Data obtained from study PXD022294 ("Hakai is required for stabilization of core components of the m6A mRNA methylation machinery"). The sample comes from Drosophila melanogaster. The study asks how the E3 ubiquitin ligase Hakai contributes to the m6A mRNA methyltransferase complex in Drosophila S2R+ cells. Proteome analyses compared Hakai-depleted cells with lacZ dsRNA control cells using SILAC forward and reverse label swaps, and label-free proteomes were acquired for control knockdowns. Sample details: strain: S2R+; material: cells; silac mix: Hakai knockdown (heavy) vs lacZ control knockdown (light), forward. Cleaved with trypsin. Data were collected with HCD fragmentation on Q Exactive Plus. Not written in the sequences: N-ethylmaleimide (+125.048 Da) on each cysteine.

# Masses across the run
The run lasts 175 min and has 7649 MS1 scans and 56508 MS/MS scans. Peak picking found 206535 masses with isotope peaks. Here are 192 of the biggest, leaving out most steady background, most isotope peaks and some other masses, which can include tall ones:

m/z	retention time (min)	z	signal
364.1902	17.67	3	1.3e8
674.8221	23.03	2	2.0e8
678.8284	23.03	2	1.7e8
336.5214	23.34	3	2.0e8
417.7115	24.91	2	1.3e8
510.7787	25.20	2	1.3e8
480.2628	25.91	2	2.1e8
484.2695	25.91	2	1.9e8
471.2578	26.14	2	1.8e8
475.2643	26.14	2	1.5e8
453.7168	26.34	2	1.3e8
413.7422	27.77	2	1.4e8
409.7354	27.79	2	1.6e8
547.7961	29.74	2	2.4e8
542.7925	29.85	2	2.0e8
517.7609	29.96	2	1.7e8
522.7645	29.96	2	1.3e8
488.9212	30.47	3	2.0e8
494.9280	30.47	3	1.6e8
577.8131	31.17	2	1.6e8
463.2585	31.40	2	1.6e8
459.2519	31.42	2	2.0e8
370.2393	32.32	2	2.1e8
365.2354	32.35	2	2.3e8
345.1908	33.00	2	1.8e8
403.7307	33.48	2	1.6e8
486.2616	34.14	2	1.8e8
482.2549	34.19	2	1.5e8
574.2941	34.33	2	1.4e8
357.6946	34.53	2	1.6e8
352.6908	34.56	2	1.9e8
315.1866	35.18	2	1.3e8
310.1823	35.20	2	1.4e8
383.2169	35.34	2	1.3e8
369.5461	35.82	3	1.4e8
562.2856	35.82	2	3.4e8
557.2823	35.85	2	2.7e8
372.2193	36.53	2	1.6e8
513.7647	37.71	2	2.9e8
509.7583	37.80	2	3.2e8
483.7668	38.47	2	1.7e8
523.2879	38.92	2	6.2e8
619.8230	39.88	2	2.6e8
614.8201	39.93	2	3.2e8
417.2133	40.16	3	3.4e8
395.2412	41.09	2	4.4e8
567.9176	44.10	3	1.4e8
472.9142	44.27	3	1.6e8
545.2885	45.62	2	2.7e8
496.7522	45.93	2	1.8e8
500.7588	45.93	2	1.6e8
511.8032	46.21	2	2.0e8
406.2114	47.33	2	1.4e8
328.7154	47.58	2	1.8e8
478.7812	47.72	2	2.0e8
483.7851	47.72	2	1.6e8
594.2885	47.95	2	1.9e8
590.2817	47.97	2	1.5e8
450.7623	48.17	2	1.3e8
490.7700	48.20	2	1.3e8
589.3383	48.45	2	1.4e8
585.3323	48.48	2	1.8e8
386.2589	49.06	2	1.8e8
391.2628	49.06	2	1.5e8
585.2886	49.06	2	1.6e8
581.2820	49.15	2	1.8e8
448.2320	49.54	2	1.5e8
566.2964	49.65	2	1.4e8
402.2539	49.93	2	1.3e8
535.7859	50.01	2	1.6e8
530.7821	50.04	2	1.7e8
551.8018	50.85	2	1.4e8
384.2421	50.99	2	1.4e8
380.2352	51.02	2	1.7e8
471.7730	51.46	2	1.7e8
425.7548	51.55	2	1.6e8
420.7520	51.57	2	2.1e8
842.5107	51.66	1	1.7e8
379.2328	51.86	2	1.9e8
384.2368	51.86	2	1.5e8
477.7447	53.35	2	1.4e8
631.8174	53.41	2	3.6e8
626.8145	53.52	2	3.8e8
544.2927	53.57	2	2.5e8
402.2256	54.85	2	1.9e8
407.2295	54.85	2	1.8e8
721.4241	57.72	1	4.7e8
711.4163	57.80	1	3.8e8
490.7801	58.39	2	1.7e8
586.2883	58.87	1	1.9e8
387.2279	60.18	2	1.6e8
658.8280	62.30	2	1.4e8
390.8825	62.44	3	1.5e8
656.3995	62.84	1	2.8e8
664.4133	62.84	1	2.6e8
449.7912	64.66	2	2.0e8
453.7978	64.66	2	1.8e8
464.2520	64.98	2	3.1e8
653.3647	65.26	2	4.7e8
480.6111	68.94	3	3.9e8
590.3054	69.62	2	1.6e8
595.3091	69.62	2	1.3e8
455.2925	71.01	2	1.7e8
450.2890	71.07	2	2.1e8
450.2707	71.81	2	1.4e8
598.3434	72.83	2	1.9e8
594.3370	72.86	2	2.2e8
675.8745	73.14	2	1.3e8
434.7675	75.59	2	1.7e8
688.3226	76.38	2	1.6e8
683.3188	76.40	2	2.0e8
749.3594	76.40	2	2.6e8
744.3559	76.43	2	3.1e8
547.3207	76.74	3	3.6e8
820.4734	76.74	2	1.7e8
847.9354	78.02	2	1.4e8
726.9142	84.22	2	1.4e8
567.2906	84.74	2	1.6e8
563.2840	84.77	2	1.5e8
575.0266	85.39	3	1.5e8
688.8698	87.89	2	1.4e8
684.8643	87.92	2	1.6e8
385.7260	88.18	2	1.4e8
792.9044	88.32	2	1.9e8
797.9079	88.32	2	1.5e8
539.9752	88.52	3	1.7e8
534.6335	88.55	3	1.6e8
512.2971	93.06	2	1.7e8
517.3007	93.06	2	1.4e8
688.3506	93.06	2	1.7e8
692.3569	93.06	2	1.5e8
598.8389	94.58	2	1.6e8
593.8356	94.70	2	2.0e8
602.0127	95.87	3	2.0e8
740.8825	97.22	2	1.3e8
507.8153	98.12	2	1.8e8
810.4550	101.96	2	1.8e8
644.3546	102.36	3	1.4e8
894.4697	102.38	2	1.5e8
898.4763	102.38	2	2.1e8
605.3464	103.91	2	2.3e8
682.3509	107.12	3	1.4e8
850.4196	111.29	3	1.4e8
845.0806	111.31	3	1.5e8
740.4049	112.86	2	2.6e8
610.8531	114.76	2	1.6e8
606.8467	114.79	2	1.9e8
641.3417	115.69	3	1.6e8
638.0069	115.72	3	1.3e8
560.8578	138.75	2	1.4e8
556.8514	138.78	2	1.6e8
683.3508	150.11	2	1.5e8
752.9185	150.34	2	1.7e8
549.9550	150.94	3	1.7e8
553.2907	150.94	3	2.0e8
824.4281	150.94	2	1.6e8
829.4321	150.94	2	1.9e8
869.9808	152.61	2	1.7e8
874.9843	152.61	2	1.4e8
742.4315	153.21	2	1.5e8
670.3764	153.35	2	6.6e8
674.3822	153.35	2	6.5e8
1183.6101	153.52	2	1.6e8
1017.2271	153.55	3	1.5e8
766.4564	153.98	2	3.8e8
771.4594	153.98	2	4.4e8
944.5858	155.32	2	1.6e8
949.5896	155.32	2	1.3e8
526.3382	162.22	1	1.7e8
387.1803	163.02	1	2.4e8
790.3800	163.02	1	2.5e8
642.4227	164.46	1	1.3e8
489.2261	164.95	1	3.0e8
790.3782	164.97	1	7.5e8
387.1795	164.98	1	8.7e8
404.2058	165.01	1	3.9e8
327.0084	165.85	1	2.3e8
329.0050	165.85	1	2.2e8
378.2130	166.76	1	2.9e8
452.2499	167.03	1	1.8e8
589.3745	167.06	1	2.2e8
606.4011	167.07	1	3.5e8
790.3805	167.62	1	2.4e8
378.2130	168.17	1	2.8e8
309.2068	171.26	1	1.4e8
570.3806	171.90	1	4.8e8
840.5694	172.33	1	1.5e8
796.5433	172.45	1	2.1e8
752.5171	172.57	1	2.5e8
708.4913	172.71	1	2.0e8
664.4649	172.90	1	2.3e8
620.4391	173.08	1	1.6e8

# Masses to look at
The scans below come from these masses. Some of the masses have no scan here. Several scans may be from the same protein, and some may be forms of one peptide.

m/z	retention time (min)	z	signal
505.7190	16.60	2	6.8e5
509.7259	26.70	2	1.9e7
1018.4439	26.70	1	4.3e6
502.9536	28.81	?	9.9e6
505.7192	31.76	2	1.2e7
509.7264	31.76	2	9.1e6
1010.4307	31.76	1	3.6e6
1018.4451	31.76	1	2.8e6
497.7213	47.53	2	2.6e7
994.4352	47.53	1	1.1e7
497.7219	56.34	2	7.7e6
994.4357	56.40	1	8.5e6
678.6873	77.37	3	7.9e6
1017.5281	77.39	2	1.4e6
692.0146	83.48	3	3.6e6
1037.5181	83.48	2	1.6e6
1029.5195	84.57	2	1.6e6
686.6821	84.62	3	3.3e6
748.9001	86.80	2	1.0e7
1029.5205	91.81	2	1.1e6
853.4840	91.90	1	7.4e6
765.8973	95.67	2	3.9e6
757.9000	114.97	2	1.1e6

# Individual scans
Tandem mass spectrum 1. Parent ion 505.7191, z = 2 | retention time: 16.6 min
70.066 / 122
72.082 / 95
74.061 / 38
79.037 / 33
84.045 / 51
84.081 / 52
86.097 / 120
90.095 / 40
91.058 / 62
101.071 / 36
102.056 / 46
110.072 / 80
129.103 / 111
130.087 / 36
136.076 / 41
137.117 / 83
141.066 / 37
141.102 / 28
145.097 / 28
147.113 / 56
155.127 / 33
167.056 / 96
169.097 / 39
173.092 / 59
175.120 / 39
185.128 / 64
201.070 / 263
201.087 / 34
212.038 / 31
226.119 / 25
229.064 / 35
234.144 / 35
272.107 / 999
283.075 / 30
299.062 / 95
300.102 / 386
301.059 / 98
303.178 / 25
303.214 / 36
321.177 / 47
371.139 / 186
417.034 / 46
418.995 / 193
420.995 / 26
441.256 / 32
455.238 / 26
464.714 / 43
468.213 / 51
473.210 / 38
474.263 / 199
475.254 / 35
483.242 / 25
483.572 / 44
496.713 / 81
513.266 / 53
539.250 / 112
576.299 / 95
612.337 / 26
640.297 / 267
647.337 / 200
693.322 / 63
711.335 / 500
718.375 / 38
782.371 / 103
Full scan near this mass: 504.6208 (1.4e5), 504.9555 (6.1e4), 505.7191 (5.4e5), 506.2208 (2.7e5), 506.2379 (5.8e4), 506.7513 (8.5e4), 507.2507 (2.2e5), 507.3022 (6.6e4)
Proposed peptides:
1. CAATAM(ox)SSK: confident
From: T-complex protein 1 subunit eta (CCT7, Q9VHL2)
Peak annotations: 147.113 y1 | 234.144 y2 | 321.177 y3 | 468.213 y4 | 539.250 y5 | 640.297 y6 | 711.335 y7 | 782.371 y8 | 300.102 b2 | 371.139 b3 | 129.103 y1-H2O | 130.087 y1-NH3 | 475.254 y5-CH4SO | 576.299 y6-CH4SO | 647.337 y7-CH4SO | 693.322 y7-H2O | 718.375 y8-CH4SO | 201.070 a1 | 272.107 a2 | 496.713 prec-H2O^2 | 145.097 AT-CO internal | 173.092 AT internal | 74.061 immonium T | 84.081 immonium K-NH3

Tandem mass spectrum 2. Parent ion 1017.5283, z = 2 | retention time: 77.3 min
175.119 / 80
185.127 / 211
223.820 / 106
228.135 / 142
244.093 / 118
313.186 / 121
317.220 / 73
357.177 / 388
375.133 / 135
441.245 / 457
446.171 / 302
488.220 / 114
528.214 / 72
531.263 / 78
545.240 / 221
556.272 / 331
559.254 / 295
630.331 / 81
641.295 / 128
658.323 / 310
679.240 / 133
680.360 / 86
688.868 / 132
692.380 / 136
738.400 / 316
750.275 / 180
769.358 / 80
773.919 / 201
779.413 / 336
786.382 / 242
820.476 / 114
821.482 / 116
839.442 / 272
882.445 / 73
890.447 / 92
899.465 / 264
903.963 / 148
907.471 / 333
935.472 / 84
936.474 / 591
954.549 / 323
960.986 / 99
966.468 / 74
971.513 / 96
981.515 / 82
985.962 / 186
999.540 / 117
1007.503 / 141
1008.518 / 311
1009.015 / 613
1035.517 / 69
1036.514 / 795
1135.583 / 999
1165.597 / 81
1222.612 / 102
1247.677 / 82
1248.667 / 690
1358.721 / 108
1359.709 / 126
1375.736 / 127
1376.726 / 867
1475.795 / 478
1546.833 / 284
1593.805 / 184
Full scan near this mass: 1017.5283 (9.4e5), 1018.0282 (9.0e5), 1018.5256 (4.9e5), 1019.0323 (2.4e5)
Proposed peptides:
1. INEMAVQIVEQSK(+8)DQQR(+10): confident
From: T-complex protein 1 subunit eta (CCT7, Q9VHL2)
Peak annotations: 185.127 y1 | 313.186 y2 | 441.245 y3 | 556.272 y4 | 692.380 y5 | 779.413 y6 | 907.471 y7 | 1036.514 y8 | 1135.583 y9 | 1248.667 y10 | 1376.726 y11 | 688.868 y11^2 | 1475.795 y12 | 738.400 y12^2 | 1546.833 y13 | 773.919 y13^2 | 839.442 y14^2 | 903.963 y15^2 | 960.986 y16^2 | 228.135 b2 | 357.177 b3 | 488.220 b4 | 559.254 b5 | 658.323 b6 | 786.382 b7 | 899.465 b8 | 1593.805 b14 | 890.447 y7-NH3 | 1358.721 y11-H2O | 1359.709 y11-NH3 | 641.295 b6-NH3 | 769.358 b7-NH3 | 882.445 b8-NH3 | 981.515 b9-NH3 | 531.263 a5 | 630.331 a6 | 1008.518 prec-H2O^2 | 1009.015 prec-NH3^2 | 244.093 NE internal | 375.133 NEM internal | 446.171 NEMA internal

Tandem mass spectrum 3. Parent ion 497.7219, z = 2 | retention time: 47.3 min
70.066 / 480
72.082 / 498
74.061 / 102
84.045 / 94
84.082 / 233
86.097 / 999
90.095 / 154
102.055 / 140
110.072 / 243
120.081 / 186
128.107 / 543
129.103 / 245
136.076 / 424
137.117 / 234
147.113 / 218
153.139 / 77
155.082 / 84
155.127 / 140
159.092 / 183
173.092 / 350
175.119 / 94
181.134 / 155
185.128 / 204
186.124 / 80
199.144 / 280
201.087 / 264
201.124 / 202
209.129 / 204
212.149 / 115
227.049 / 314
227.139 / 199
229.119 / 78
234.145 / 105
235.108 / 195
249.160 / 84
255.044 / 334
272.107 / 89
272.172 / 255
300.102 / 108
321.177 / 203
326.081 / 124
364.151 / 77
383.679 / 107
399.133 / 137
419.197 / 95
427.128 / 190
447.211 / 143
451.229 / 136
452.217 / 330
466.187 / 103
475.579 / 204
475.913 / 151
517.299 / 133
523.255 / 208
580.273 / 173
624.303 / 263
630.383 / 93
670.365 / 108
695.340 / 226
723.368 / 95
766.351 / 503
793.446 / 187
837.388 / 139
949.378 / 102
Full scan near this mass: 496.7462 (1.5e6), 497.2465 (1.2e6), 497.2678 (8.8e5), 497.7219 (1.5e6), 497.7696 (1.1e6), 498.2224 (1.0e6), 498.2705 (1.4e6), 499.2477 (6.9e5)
Relative to scan 1, the neutral mass is about 15.99 Da lighter. Shared peaks include that scan's b2, y1, y2 and y3. Moved by the same mass: scan 1's y4 to 452.217, y5 to 523.255, y6 to 624.303, y7 to 695.340.
Proposed peptides:
1. CAATAMSSK: fairly confident
From: T-complex protein 1 subunit eta (CCT7, Q9VHL2)
Peak annotations: 147.113 y1 | 234.145 y2 | 321.177 y3 | 452.217 y4 | 523.255 y5 | 624.303 y6 | 695.340 y7 | 300.102 b2 | 129.103 y1-H2O | 272.107 a2 | 74.061 immonium T | 84.082 immonium K-NH3

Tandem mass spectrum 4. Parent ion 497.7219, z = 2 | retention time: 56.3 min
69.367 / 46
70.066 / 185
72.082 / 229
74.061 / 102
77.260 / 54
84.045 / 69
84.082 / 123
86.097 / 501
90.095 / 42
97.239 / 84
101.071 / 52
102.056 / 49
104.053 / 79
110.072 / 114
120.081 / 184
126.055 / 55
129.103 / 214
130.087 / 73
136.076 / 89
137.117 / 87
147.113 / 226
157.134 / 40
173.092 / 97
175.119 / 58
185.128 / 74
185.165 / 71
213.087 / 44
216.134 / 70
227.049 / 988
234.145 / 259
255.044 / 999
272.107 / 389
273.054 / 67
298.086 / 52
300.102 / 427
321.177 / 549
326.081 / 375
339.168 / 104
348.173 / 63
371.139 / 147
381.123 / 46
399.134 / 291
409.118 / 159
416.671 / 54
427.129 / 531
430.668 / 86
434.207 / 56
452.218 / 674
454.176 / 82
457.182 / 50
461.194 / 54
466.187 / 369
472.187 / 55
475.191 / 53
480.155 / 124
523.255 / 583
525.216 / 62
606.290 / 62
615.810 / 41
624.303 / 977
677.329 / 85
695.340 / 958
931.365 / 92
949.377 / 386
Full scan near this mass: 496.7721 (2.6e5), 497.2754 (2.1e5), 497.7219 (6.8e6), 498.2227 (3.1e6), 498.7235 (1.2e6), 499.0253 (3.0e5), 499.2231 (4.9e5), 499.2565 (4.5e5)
The same precursor as scan 3, but 9 min later. The peaks in common include that scan's b2, y1, y2, y3, y4, y5, y6 and y7.
Proposed peptides:
1. CAATAMSSK: confident
From: T-complex protein 1 subunit eta (CCT7, Q9VHL2)
Peak annotations: 147.113 y1 | 234.145 y2 | 321.177 y3 | 452.218 y4 | 523.255 y5 | 624.303 y6 | 695.340 y7 | 348.173 y7^2 | 300.102 b2 | 371.139 b3 | 472.187 b4 | 129.103 y1-H2O | 130.087 y1-NH3 | 216.134 y2-H2O | 434.207 y4-H2O | 606.290 y6-H2O | 677.329 y7-H2O | 339.168 y7-H2O^2 | 454.176 b4-H2O | 525.216 b5-H2O | 272.107 a2 | 173.092 AT internal | 74.061 immonium T | 84.082 immonium K-NH3 | 104.053 immonium M

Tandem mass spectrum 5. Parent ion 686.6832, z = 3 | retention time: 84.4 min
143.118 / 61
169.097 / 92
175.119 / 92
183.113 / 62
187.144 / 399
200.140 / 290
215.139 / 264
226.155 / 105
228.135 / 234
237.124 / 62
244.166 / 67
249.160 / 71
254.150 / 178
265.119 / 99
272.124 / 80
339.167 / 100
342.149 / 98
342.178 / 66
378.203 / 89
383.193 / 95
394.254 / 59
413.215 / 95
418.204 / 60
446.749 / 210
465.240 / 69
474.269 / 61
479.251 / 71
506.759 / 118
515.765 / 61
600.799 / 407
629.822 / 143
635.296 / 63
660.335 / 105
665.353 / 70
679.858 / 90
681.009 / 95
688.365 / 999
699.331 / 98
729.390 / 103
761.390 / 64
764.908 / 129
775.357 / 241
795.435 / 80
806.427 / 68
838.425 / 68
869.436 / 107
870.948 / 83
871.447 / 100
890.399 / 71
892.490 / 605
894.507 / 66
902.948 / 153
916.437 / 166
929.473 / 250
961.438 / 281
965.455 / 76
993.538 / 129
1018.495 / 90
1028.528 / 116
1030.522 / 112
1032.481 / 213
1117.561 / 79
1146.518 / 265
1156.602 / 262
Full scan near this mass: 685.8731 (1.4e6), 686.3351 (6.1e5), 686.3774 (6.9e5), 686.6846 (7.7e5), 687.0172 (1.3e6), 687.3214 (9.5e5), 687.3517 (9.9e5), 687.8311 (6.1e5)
Proposed peptides:
1. (+26)-INEM(ox)AVQIVEQSKDQQR: tentative
From: T-complex protein 1 subunit eta (CCT7, Q9VHL2), if the peptide is right
Peak annotations: 175.119 y1 | 761.390 y6 | 1018.495 y8 | 1117.561 y9 | 679.858 y11^2 | 729.390 y12^2 | 764.908 y13^2 | 838.425 y14^2 | 902.948 y15^2 | 254.150 b2 | 383.193 b3 | 265.119 y4-NH3^2 | 871.447 y7-H2O | 806.427 y14-CH4SO^2 | 870.948 y15-CH4SO^2 | 237.124 b2-NH3 | 869.436 b15-H2O^2 | 226.155 a2 | 665.353 prec-CH4SO^3 | 681.009 prec-NH3^3

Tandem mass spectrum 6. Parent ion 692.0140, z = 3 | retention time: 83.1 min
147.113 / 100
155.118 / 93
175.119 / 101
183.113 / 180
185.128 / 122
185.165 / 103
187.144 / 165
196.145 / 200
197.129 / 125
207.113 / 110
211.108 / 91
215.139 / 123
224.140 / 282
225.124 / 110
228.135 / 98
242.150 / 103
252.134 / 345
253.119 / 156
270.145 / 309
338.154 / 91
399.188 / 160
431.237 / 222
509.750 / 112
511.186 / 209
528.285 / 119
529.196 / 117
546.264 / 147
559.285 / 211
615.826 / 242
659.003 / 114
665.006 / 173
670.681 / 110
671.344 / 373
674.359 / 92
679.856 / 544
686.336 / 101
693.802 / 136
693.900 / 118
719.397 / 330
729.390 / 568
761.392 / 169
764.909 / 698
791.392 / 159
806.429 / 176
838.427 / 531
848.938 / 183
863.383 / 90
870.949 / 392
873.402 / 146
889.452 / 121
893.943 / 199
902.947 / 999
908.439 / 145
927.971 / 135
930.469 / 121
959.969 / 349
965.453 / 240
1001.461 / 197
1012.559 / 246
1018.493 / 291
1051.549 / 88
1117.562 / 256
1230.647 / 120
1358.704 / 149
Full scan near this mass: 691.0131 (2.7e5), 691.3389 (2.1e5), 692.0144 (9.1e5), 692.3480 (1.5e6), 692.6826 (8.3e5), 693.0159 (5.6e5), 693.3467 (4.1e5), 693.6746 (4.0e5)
Proposed peptides: unidentified

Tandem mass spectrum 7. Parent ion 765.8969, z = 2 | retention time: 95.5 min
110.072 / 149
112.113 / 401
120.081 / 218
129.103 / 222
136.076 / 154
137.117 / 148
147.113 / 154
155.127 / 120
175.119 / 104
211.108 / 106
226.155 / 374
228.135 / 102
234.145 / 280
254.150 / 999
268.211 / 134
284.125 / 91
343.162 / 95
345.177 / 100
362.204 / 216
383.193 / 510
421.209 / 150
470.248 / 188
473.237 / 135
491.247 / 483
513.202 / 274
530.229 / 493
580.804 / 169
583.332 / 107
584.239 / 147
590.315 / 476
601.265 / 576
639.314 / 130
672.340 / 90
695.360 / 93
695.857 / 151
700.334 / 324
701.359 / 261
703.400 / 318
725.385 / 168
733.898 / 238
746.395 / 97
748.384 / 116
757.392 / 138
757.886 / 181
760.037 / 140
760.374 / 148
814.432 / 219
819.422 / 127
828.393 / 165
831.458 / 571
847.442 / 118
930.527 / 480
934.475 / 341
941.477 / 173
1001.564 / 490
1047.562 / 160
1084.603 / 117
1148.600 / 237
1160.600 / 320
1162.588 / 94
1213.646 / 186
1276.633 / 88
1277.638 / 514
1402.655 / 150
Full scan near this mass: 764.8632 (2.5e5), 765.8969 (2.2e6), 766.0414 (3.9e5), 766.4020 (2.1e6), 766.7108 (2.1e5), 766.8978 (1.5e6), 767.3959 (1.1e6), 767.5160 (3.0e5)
Proposed peptides:
1. (+26)-INEM(ox)AVQIVEQSK: leaning
From: T-complex protein 1 subunit eta (CCT7, Q9VHL2), if the peptide is right
Peak annotations: 147.113 y1 | 234.145 y2 | 362.204 y3 | 491.247 y4 | 590.315 y5 | 703.400 y6 | 831.458 y7 | 930.527 y8 | 1001.564 y9 | 1148.600 y10 | 1277.638 y11 | 254.150 b2 | 383.193 b3 | 530.229 b4 | 601.265 b5 | 700.334 b6 | 828.393 b7 | 941.477 b8 | 129.103 y1-H2O | 345.177 y3-NH3 | 473.237 y4-H2O | 814.432 y7-NH3 | 1084.603 y10-CH4SO | 1213.646 y11-CH4SO | 513.202 b4-NH3 | 584.239 b5-NH3 | 112.113 a1 | 226.155 a2 | 672.340 a6 | 733.898 prec-CH4SO^2 | 228.135 VQ internal

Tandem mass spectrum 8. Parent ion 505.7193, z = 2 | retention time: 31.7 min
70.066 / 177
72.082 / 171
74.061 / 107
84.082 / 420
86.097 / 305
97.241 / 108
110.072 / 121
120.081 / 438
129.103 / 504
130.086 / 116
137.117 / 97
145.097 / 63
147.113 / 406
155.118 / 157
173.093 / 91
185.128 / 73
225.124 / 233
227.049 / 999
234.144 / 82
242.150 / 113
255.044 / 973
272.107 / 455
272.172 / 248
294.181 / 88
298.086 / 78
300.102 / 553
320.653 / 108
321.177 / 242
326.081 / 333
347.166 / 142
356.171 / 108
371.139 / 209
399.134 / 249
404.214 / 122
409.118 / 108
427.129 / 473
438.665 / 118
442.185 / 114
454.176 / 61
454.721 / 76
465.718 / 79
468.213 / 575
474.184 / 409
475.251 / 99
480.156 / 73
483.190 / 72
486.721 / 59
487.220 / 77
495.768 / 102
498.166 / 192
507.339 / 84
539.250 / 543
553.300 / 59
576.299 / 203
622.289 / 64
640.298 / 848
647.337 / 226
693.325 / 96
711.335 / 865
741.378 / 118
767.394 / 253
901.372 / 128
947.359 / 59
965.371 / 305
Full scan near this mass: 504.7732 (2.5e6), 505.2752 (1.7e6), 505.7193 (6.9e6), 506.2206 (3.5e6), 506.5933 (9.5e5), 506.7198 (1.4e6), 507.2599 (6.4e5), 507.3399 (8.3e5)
The same precursor as scan 1, but 15 min later. Recurring here: scan 1's b3, y1, y2, y3, y4, y5, y6 and y7.
Proposed peptides:
1. CAATAM(ox)SSK: confident
From: T-complex protein 1 subunit eta (CCT7, Q9VHL2)
Peak annotations: 147.113 y1 | 234.144 y2 | 321.177 y3 | 468.213 y4 | 539.250 y5 | 640.298 y6 | 320.653 y6^2 | 711.335 y7 | 356.171 y7^2 | 300.102 b2 | 371.139 b3 | 129.103 y1-H2O | 130.086 y1-NH3 | 404.214 y4-CH4SO | 475.251 y5-CH4SO | 576.299 y6-CH4SO | 622.289 y6-H2O | 647.337 y7-CH4SO | 693.325 y7-H2O | 347.166 y7-H2O^2 | 454.176 b4-H2O | 272.107 a2 | 74.061 immonium T | 84.082 immonium K-NH3

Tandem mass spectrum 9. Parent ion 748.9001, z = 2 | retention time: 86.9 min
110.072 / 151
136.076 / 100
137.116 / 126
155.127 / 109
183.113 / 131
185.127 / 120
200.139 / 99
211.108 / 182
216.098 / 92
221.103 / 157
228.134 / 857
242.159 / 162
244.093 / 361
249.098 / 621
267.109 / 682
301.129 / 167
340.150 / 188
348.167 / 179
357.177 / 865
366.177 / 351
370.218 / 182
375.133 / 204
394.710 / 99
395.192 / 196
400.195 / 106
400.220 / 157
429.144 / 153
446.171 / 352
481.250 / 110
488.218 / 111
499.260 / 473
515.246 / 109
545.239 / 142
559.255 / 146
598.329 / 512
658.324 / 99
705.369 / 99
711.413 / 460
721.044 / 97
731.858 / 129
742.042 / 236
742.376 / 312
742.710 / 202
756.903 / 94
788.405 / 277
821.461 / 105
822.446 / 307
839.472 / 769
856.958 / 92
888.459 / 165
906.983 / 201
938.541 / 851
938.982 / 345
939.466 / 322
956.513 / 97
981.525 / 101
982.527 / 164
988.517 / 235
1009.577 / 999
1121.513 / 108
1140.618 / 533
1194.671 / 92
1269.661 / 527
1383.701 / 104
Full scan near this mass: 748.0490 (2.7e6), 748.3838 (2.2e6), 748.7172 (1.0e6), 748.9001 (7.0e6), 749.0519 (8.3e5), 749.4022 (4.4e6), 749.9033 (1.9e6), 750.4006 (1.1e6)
Compared with scan 2, the neutral mass is about 537.26 Da lighter. Recurring here: that scan's b2, b3, b4, b5 and b6. Shifted by that mass: that scan's y5 to 155.127 (y1 here), y6 to 242.159 (y2 here), y7 to 370.218 (y3 here), y8 to 499.260 (y4 here), y9 to 598.329 (y5 here).
Proposed peptides:
1. INEMAVQIVEQSK(+8): confident
From: T-complex protein 1 subunit eta (CCT7, Q9VHL2)
Peak annotations: 155.127 y1 | 242.159 y2 | 370.218 y3 | 499.260 y4 | 598.329 y5 | 711.413 y6 | 839.472 y7 | 938.541 y8 | 1009.577 y9 | 1140.618 y10 | 1269.661 y11 | 1383.701 y12 | 228.134 b2 | 357.177 b3 | 488.218 b4 | 559.255 b5 | 658.324 b6 | 137.116 y1-H2O | 481.250 y4-H2O | 821.461 y7-H2O | 822.446 y7-NH3 | 211.108 b2-NH3 | 340.150 b3-NH3 | 200.139 a2 | 216.098 QS internal | 244.093 NE internal | 375.133 NEM internal | 446.171 NEMA internal

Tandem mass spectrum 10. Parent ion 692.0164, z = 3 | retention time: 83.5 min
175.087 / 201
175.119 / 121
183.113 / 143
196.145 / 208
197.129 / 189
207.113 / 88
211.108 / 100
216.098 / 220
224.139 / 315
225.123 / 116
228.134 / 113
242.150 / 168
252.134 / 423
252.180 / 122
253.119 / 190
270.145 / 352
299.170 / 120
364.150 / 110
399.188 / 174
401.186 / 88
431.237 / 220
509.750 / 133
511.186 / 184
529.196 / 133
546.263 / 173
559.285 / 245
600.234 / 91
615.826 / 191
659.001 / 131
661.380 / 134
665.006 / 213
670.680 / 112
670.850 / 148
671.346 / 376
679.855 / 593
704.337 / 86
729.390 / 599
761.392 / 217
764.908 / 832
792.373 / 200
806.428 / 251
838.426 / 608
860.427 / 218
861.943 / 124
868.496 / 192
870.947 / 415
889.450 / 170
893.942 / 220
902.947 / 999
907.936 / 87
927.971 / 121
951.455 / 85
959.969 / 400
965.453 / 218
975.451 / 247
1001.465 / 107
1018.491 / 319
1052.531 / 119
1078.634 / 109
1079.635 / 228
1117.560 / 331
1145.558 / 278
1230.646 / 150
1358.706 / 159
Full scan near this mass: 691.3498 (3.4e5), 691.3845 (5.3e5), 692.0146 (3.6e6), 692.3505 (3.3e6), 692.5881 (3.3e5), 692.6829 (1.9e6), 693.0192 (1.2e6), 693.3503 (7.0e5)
Proposed peptides: no peptide assigned

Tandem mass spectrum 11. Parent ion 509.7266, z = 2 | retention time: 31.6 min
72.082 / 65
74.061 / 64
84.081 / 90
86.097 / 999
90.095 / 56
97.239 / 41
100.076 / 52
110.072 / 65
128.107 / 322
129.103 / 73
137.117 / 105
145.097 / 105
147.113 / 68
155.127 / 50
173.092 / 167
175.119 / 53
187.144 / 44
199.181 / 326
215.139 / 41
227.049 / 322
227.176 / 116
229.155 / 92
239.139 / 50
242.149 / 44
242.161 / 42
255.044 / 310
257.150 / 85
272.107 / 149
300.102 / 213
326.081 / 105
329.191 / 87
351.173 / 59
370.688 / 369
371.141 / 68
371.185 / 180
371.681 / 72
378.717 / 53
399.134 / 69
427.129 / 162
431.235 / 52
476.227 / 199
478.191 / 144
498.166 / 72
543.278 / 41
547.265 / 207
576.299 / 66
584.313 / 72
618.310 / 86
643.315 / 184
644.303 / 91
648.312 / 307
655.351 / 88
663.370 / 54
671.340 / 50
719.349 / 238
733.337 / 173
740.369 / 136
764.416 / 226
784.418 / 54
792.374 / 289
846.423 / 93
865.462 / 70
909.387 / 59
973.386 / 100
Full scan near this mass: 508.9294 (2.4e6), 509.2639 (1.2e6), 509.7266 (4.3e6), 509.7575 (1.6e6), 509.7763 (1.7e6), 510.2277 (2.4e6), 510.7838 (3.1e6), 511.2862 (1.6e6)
Against scan 8, the neutral mass is about 8.01 Da heavier. Shared peaks include that scan's b2 and b3. Shifted by that mass: that scan's y1 to 155.127, y2 to 242.161, y3 to 329.191, y4 to 476.227, y5 to 547.265.
Proposed peptides:
1. CAATAM(ox)SSK(+8): confident
From: T-complex protein 1 subunit eta (CCT7, Q9VHL2)
Peak annotations: 155.127 y1 | 242.161 y2 | 329.191 y3 | 476.227 y4 | 547.265 y5 | 648.312 y6 | 719.349 y7 | 300.102 b2 | 371.141 b3 | 137.117 y1-H2O | 584.313 y6-CH4SO | 655.351 y7-CH4SO | 351.173 y7-H2O^2 | 272.107 a2 | 74.061 immonium T

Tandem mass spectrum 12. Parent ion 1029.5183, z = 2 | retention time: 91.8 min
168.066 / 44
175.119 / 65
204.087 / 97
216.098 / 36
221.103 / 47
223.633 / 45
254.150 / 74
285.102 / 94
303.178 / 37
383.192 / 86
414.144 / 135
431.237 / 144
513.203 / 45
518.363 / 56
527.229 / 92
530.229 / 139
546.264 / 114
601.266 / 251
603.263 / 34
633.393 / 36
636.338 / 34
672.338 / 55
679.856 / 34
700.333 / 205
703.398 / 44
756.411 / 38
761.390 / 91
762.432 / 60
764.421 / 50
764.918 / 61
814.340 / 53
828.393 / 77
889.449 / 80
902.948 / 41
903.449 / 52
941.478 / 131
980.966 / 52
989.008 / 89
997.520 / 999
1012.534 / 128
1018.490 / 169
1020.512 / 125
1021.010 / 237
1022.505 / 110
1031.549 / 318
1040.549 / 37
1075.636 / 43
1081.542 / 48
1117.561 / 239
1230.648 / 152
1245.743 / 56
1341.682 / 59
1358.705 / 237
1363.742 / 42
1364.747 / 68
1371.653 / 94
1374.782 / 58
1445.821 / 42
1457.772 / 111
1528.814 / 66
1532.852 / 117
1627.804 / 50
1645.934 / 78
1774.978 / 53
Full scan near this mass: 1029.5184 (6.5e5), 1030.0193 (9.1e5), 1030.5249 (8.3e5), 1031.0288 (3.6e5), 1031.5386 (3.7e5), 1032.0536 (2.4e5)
Proposed peptides:
1. (+26)-INEM(ox)AVQIVEQSKDQQR: fairly confident
From: T-complex protein 1 subunit eta (CCT7, Q9VHL2)
Peak annotations: 175.119 y1 | 303.178 y2 | 431.237 y3 | 546.264 y4 | 761.390 y6 | 889.449 y7 | 1018.490 y8 | 1117.561 y9 | 1230.648 y10 | 1358.705 y11 | 679.856 y11^2 | 1457.772 y12 | 1528.814 y13 | 902.948 y15^2 | 254.150 b2 | 383.192 b3 | 530.229 b4 | 601.266 b5 | 700.333 b6 | 828.393 b7 | 941.478 b8 | 1040.549 b9 | 1627.804 b14 | 1341.682 y11-NH3 | 513.203 b4-NH3 | 636.338 b6-CH4SO | 672.338 a6 | 997.520 prec-CH4SO^2 | 1020.512 prec-H2O^2 | 1021.010 prec-NH3^2 | 216.098 QS internal | 903.449 y15^2+i

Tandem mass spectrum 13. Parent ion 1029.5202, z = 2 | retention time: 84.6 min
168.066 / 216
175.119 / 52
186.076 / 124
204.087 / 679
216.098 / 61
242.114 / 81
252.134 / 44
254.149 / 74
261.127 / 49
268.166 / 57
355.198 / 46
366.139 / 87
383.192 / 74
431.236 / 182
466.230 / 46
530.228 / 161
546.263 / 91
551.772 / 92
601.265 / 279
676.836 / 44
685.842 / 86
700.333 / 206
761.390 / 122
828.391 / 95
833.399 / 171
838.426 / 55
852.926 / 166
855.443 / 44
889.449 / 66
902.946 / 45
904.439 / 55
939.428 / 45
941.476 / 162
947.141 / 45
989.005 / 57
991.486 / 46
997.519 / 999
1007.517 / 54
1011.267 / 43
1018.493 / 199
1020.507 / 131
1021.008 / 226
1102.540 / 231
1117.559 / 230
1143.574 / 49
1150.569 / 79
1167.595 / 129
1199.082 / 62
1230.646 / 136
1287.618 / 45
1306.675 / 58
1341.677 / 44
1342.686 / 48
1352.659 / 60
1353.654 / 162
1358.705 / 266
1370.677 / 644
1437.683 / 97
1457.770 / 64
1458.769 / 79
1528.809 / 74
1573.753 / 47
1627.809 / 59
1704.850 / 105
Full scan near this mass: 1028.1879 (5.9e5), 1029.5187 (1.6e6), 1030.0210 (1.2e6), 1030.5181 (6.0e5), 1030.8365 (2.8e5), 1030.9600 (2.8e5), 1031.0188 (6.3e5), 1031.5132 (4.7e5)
The same precursor as scan 12, but 7 min earlier. Recurring here: scan 12's y7, y8, y9, y10, y11, y12, y13 and y15^2.
Proposed peptides:
1. (+26)-INEM(ox)AVQIVEQSKDQQR: fairly confident
From: T-complex protein 1 subunit eta (CCT7, Q9VHL2)
Peak annotations: 175.119 y1 | 431.236 y3 | 546.263 y4 | 761.390 y6 | 889.449 y7 | 1018.493 y8 | 1117.559 y9 | 1230.646 y10 | 1358.705 y11 | 1457.770 y12 | 1528.809 y13 | 838.426 y14^2 | 902.946 y15^2 | 254.149 b2 | 383.192 b3 | 530.228 b4 | 601.265 b5 | 700.333 b6 | 828.391 b7 | 941.476 b8 | 1627.809 b14 | 1341.677 y11-NH3 | 466.230 b4-CH4SO | 355.198 a3 | 997.519 prec-CH4SO^2 | 1020.507 prec-H2O^2 | 1021.008 prec-NH3^2 | 1342.686 y11-NH3+i | 1458.769 y12+i

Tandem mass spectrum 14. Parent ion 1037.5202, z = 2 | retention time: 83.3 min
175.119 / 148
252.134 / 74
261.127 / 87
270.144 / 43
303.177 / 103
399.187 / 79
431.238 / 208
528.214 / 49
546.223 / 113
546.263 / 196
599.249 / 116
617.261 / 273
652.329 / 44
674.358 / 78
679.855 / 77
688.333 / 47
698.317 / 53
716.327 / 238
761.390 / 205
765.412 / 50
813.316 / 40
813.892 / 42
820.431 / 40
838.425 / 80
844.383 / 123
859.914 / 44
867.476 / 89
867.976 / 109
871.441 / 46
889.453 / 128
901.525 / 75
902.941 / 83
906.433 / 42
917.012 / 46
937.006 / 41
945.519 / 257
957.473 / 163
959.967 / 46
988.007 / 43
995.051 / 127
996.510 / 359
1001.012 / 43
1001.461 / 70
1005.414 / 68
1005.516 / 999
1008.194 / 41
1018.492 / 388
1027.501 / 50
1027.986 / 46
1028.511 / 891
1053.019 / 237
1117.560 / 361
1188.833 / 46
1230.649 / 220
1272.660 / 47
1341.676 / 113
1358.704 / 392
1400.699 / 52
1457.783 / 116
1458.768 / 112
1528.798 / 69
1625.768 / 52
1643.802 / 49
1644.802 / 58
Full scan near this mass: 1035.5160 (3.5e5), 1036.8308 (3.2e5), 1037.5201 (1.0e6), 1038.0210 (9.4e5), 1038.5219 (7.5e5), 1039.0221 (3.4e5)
Compared with scan 13, this peptide measures about 16.00 Da heavier. Shared peaks include scan 13's y8, y9, y10, y11, y12, y13, y14^2 and y15^2. Shifted by that mass: that scan's b2 to 270.144, b3 to 399.187, b4 to 546.223, b5 to 617.261, b6 to 716.327.
Proposed peptides:
1. (ac)-INEM(ox)AVQIVEQSKDQQR: leaning
From: T-complex protein 1 subunit eta (CCT7, Q9VHL2), if the peptide is right
Peak annotations: 175.119 y1 | 303.177 y2 | 431.238 y3 | 546.263 y4 | 674.358 y5 | 761.390 y6 | 889.453 y7 | 1018.492 y8 | 1117.560 y9 | 1230.649 y10 | 1358.704 y11 | 679.855 y11^2 | 1457.783 y12 | 1528.798 y13 | 838.425 y14^2 | 902.941 y15^2 | 959.967 y16^2 | 270.144 b2 | 399.187 b3 | 546.223 b4 | 617.261 b5 | 716.327 b6 | 844.383 b7 | 957.473 b8 | 1643.802 b14 | 871.441 y7-H2O | 1001.461 y8-NH3 | 1341.676 y11-NH3 | 252.134 b2-H2O | 528.214 b4-H2O | 599.249 b5-H2O | 652.329 b6-CH4SO | 698.317 b6-H2O | 1625.768 b14-H2O | 813.892 b14-NH3^2 | 688.333 a6 | 1005.516 prec-CH4SO^2 | 1028.511 prec-H2O^2 | 1644.802 b14+i

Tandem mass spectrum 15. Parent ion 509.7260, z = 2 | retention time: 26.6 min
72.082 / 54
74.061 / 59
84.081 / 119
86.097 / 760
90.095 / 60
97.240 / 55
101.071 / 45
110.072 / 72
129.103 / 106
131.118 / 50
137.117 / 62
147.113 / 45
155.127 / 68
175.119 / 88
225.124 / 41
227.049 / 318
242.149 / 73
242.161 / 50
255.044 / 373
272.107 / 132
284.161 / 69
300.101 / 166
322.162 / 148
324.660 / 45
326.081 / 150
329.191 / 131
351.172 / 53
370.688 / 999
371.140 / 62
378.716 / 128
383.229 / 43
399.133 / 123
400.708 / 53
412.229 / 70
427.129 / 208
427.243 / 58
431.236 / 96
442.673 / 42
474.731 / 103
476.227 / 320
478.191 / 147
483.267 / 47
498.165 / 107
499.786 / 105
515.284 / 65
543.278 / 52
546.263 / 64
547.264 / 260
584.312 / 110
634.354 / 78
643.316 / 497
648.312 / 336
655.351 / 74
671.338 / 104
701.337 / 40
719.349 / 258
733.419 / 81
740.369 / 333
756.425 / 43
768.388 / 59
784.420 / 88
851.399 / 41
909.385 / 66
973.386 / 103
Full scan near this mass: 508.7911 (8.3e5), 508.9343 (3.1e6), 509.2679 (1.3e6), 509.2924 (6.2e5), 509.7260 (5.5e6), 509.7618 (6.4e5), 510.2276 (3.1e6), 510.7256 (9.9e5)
The same precursor as scan 11, but 5 min earlier. Shared peaks include that scan's b3, y1, y2, y3, y4, y5, y6 and y7.
Proposed peptides:
1. CAATAM(ox)SSK(+8): confident
From: T-complex protein 1 subunit eta (CCT7, Q9VHL2)
Peak annotations: 155.127 y1 | 242.161 y2 | 329.191 y3 | 476.227 y4 | 547.264 y5 | 648.312 y6 | 324.660 y6^2 | 719.349 y7 | 300.101 b2 | 371.140 b3 | 137.117 y1-H2O | 412.229 y4-CH4SO | 483.267 y5-CH4SO | 584.312 y6-CH4SO | 655.351 y7-CH4SO | 701.337 y7-H2O | 351.172 y7-H2O^2 | 272.107 a2 | 74.061 immonium T

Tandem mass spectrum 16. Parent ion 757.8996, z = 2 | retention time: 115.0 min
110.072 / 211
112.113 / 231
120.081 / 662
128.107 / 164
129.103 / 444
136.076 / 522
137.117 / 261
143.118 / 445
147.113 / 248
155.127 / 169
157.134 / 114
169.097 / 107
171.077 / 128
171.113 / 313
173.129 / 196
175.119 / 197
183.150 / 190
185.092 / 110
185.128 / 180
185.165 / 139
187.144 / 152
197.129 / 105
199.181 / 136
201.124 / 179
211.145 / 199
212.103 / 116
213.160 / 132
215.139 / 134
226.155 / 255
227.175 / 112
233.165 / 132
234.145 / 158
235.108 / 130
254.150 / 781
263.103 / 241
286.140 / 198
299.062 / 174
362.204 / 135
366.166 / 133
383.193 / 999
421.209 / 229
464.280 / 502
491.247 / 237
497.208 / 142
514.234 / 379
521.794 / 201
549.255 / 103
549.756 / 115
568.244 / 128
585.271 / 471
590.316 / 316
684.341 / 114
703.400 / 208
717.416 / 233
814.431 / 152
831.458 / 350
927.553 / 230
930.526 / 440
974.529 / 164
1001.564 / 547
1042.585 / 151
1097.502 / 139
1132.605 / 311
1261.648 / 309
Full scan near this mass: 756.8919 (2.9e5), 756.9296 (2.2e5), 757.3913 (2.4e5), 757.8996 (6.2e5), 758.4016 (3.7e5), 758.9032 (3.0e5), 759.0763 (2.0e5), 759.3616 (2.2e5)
Proposed peptides:
1. (+26)-INEMAVQIVEQSK: fairly confident
From: T-complex protein 1 subunit eta (CCT7, Q9VHL2)
Peak annotations: 147.113 y1 | 234.145 y2 | 362.204 y3 | 491.247 y4 | 590.316 y5 | 703.400 y6 | 831.458 y7 | 930.526 y8 | 1001.564 y9 | 1132.605 y10 | 1261.648 y11 | 254.150 b2 | 383.193 b3 | 514.234 b4 | 585.271 b5 | 684.341 b6 | 129.103 y1-H2O | 814.431 y7-NH3 | 366.166 b3-NH3 | 497.208 b4-NH3 | 568.244 b5-NH3 | 112.113 a1 | 226.155 a2 | 143.118 AV-CO internal | 171.113 AV internal | 185.165 IV-CO internal | 213.160 IV internal

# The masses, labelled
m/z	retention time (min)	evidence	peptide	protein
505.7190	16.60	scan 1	CAATAM(ox)SSK	CCT7
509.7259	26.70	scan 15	CAATAM(ox)SSK(+8)	CCT7
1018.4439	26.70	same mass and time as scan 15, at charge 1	CAATAM(ox)SSK(+8)	CCT7
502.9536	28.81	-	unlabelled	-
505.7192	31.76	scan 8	CAATAM(ox)SSK	CCT7
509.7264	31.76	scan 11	CAATAM(ox)SSK(+8)	CCT7
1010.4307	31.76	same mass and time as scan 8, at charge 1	CAATAM(ox)SSK	CCT7
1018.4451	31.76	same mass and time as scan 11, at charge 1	CAATAM(ox)SSK(+8)	CCT7
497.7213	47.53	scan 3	CAATAMSSK	CCT7
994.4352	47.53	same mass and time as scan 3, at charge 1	CAATAMSSK	CCT7
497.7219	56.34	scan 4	CAATAMSSK	CCT7
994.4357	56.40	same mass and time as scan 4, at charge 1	CAATAMSSK	CCT7
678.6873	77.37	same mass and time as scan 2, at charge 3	INEMAVQIVEQSK(+8)DQQR(+10)	CCT7
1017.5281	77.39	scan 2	INEMAVQIVEQSK(+8)DQQR(+10)	CCT7
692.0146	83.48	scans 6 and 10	unlabelled	-
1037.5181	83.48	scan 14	(ac)-INEM(ox)AVQIVEQSKDQQR (uncertain)	CCT7, if the peptide is right
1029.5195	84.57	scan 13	(+26)-INEM(ox)AVQIVEQSKDQQR	CCT7
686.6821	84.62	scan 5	(+26)-INEM(ox)AVQIVEQSKDQQR (uncertain)	CCT7, if the peptide is right
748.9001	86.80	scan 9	INEMAVQIVEQSK(+8)	CCT7
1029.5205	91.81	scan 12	(+26)-INEM(ox)AVQIVEQSKDQQR	CCT7
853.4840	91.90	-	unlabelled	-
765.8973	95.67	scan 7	(+26)-INEM(ox)AVQIVEQSK (uncertain)	CCT7, if the peptide is right
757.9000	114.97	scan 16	(+26)-INEMAVQIVEQSK	CCT7

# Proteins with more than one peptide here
- Scans 1, 2, 3, 4, 8, 9, 11, 12, 13, 15 and 16: 3 peptides of T-complex protein 1 subunit eta (CCT7, Q9VHL2). These scans cover residues 135-151 and 157-165 of its 544 residues. Scans 5, 7 and 14 may belong here too.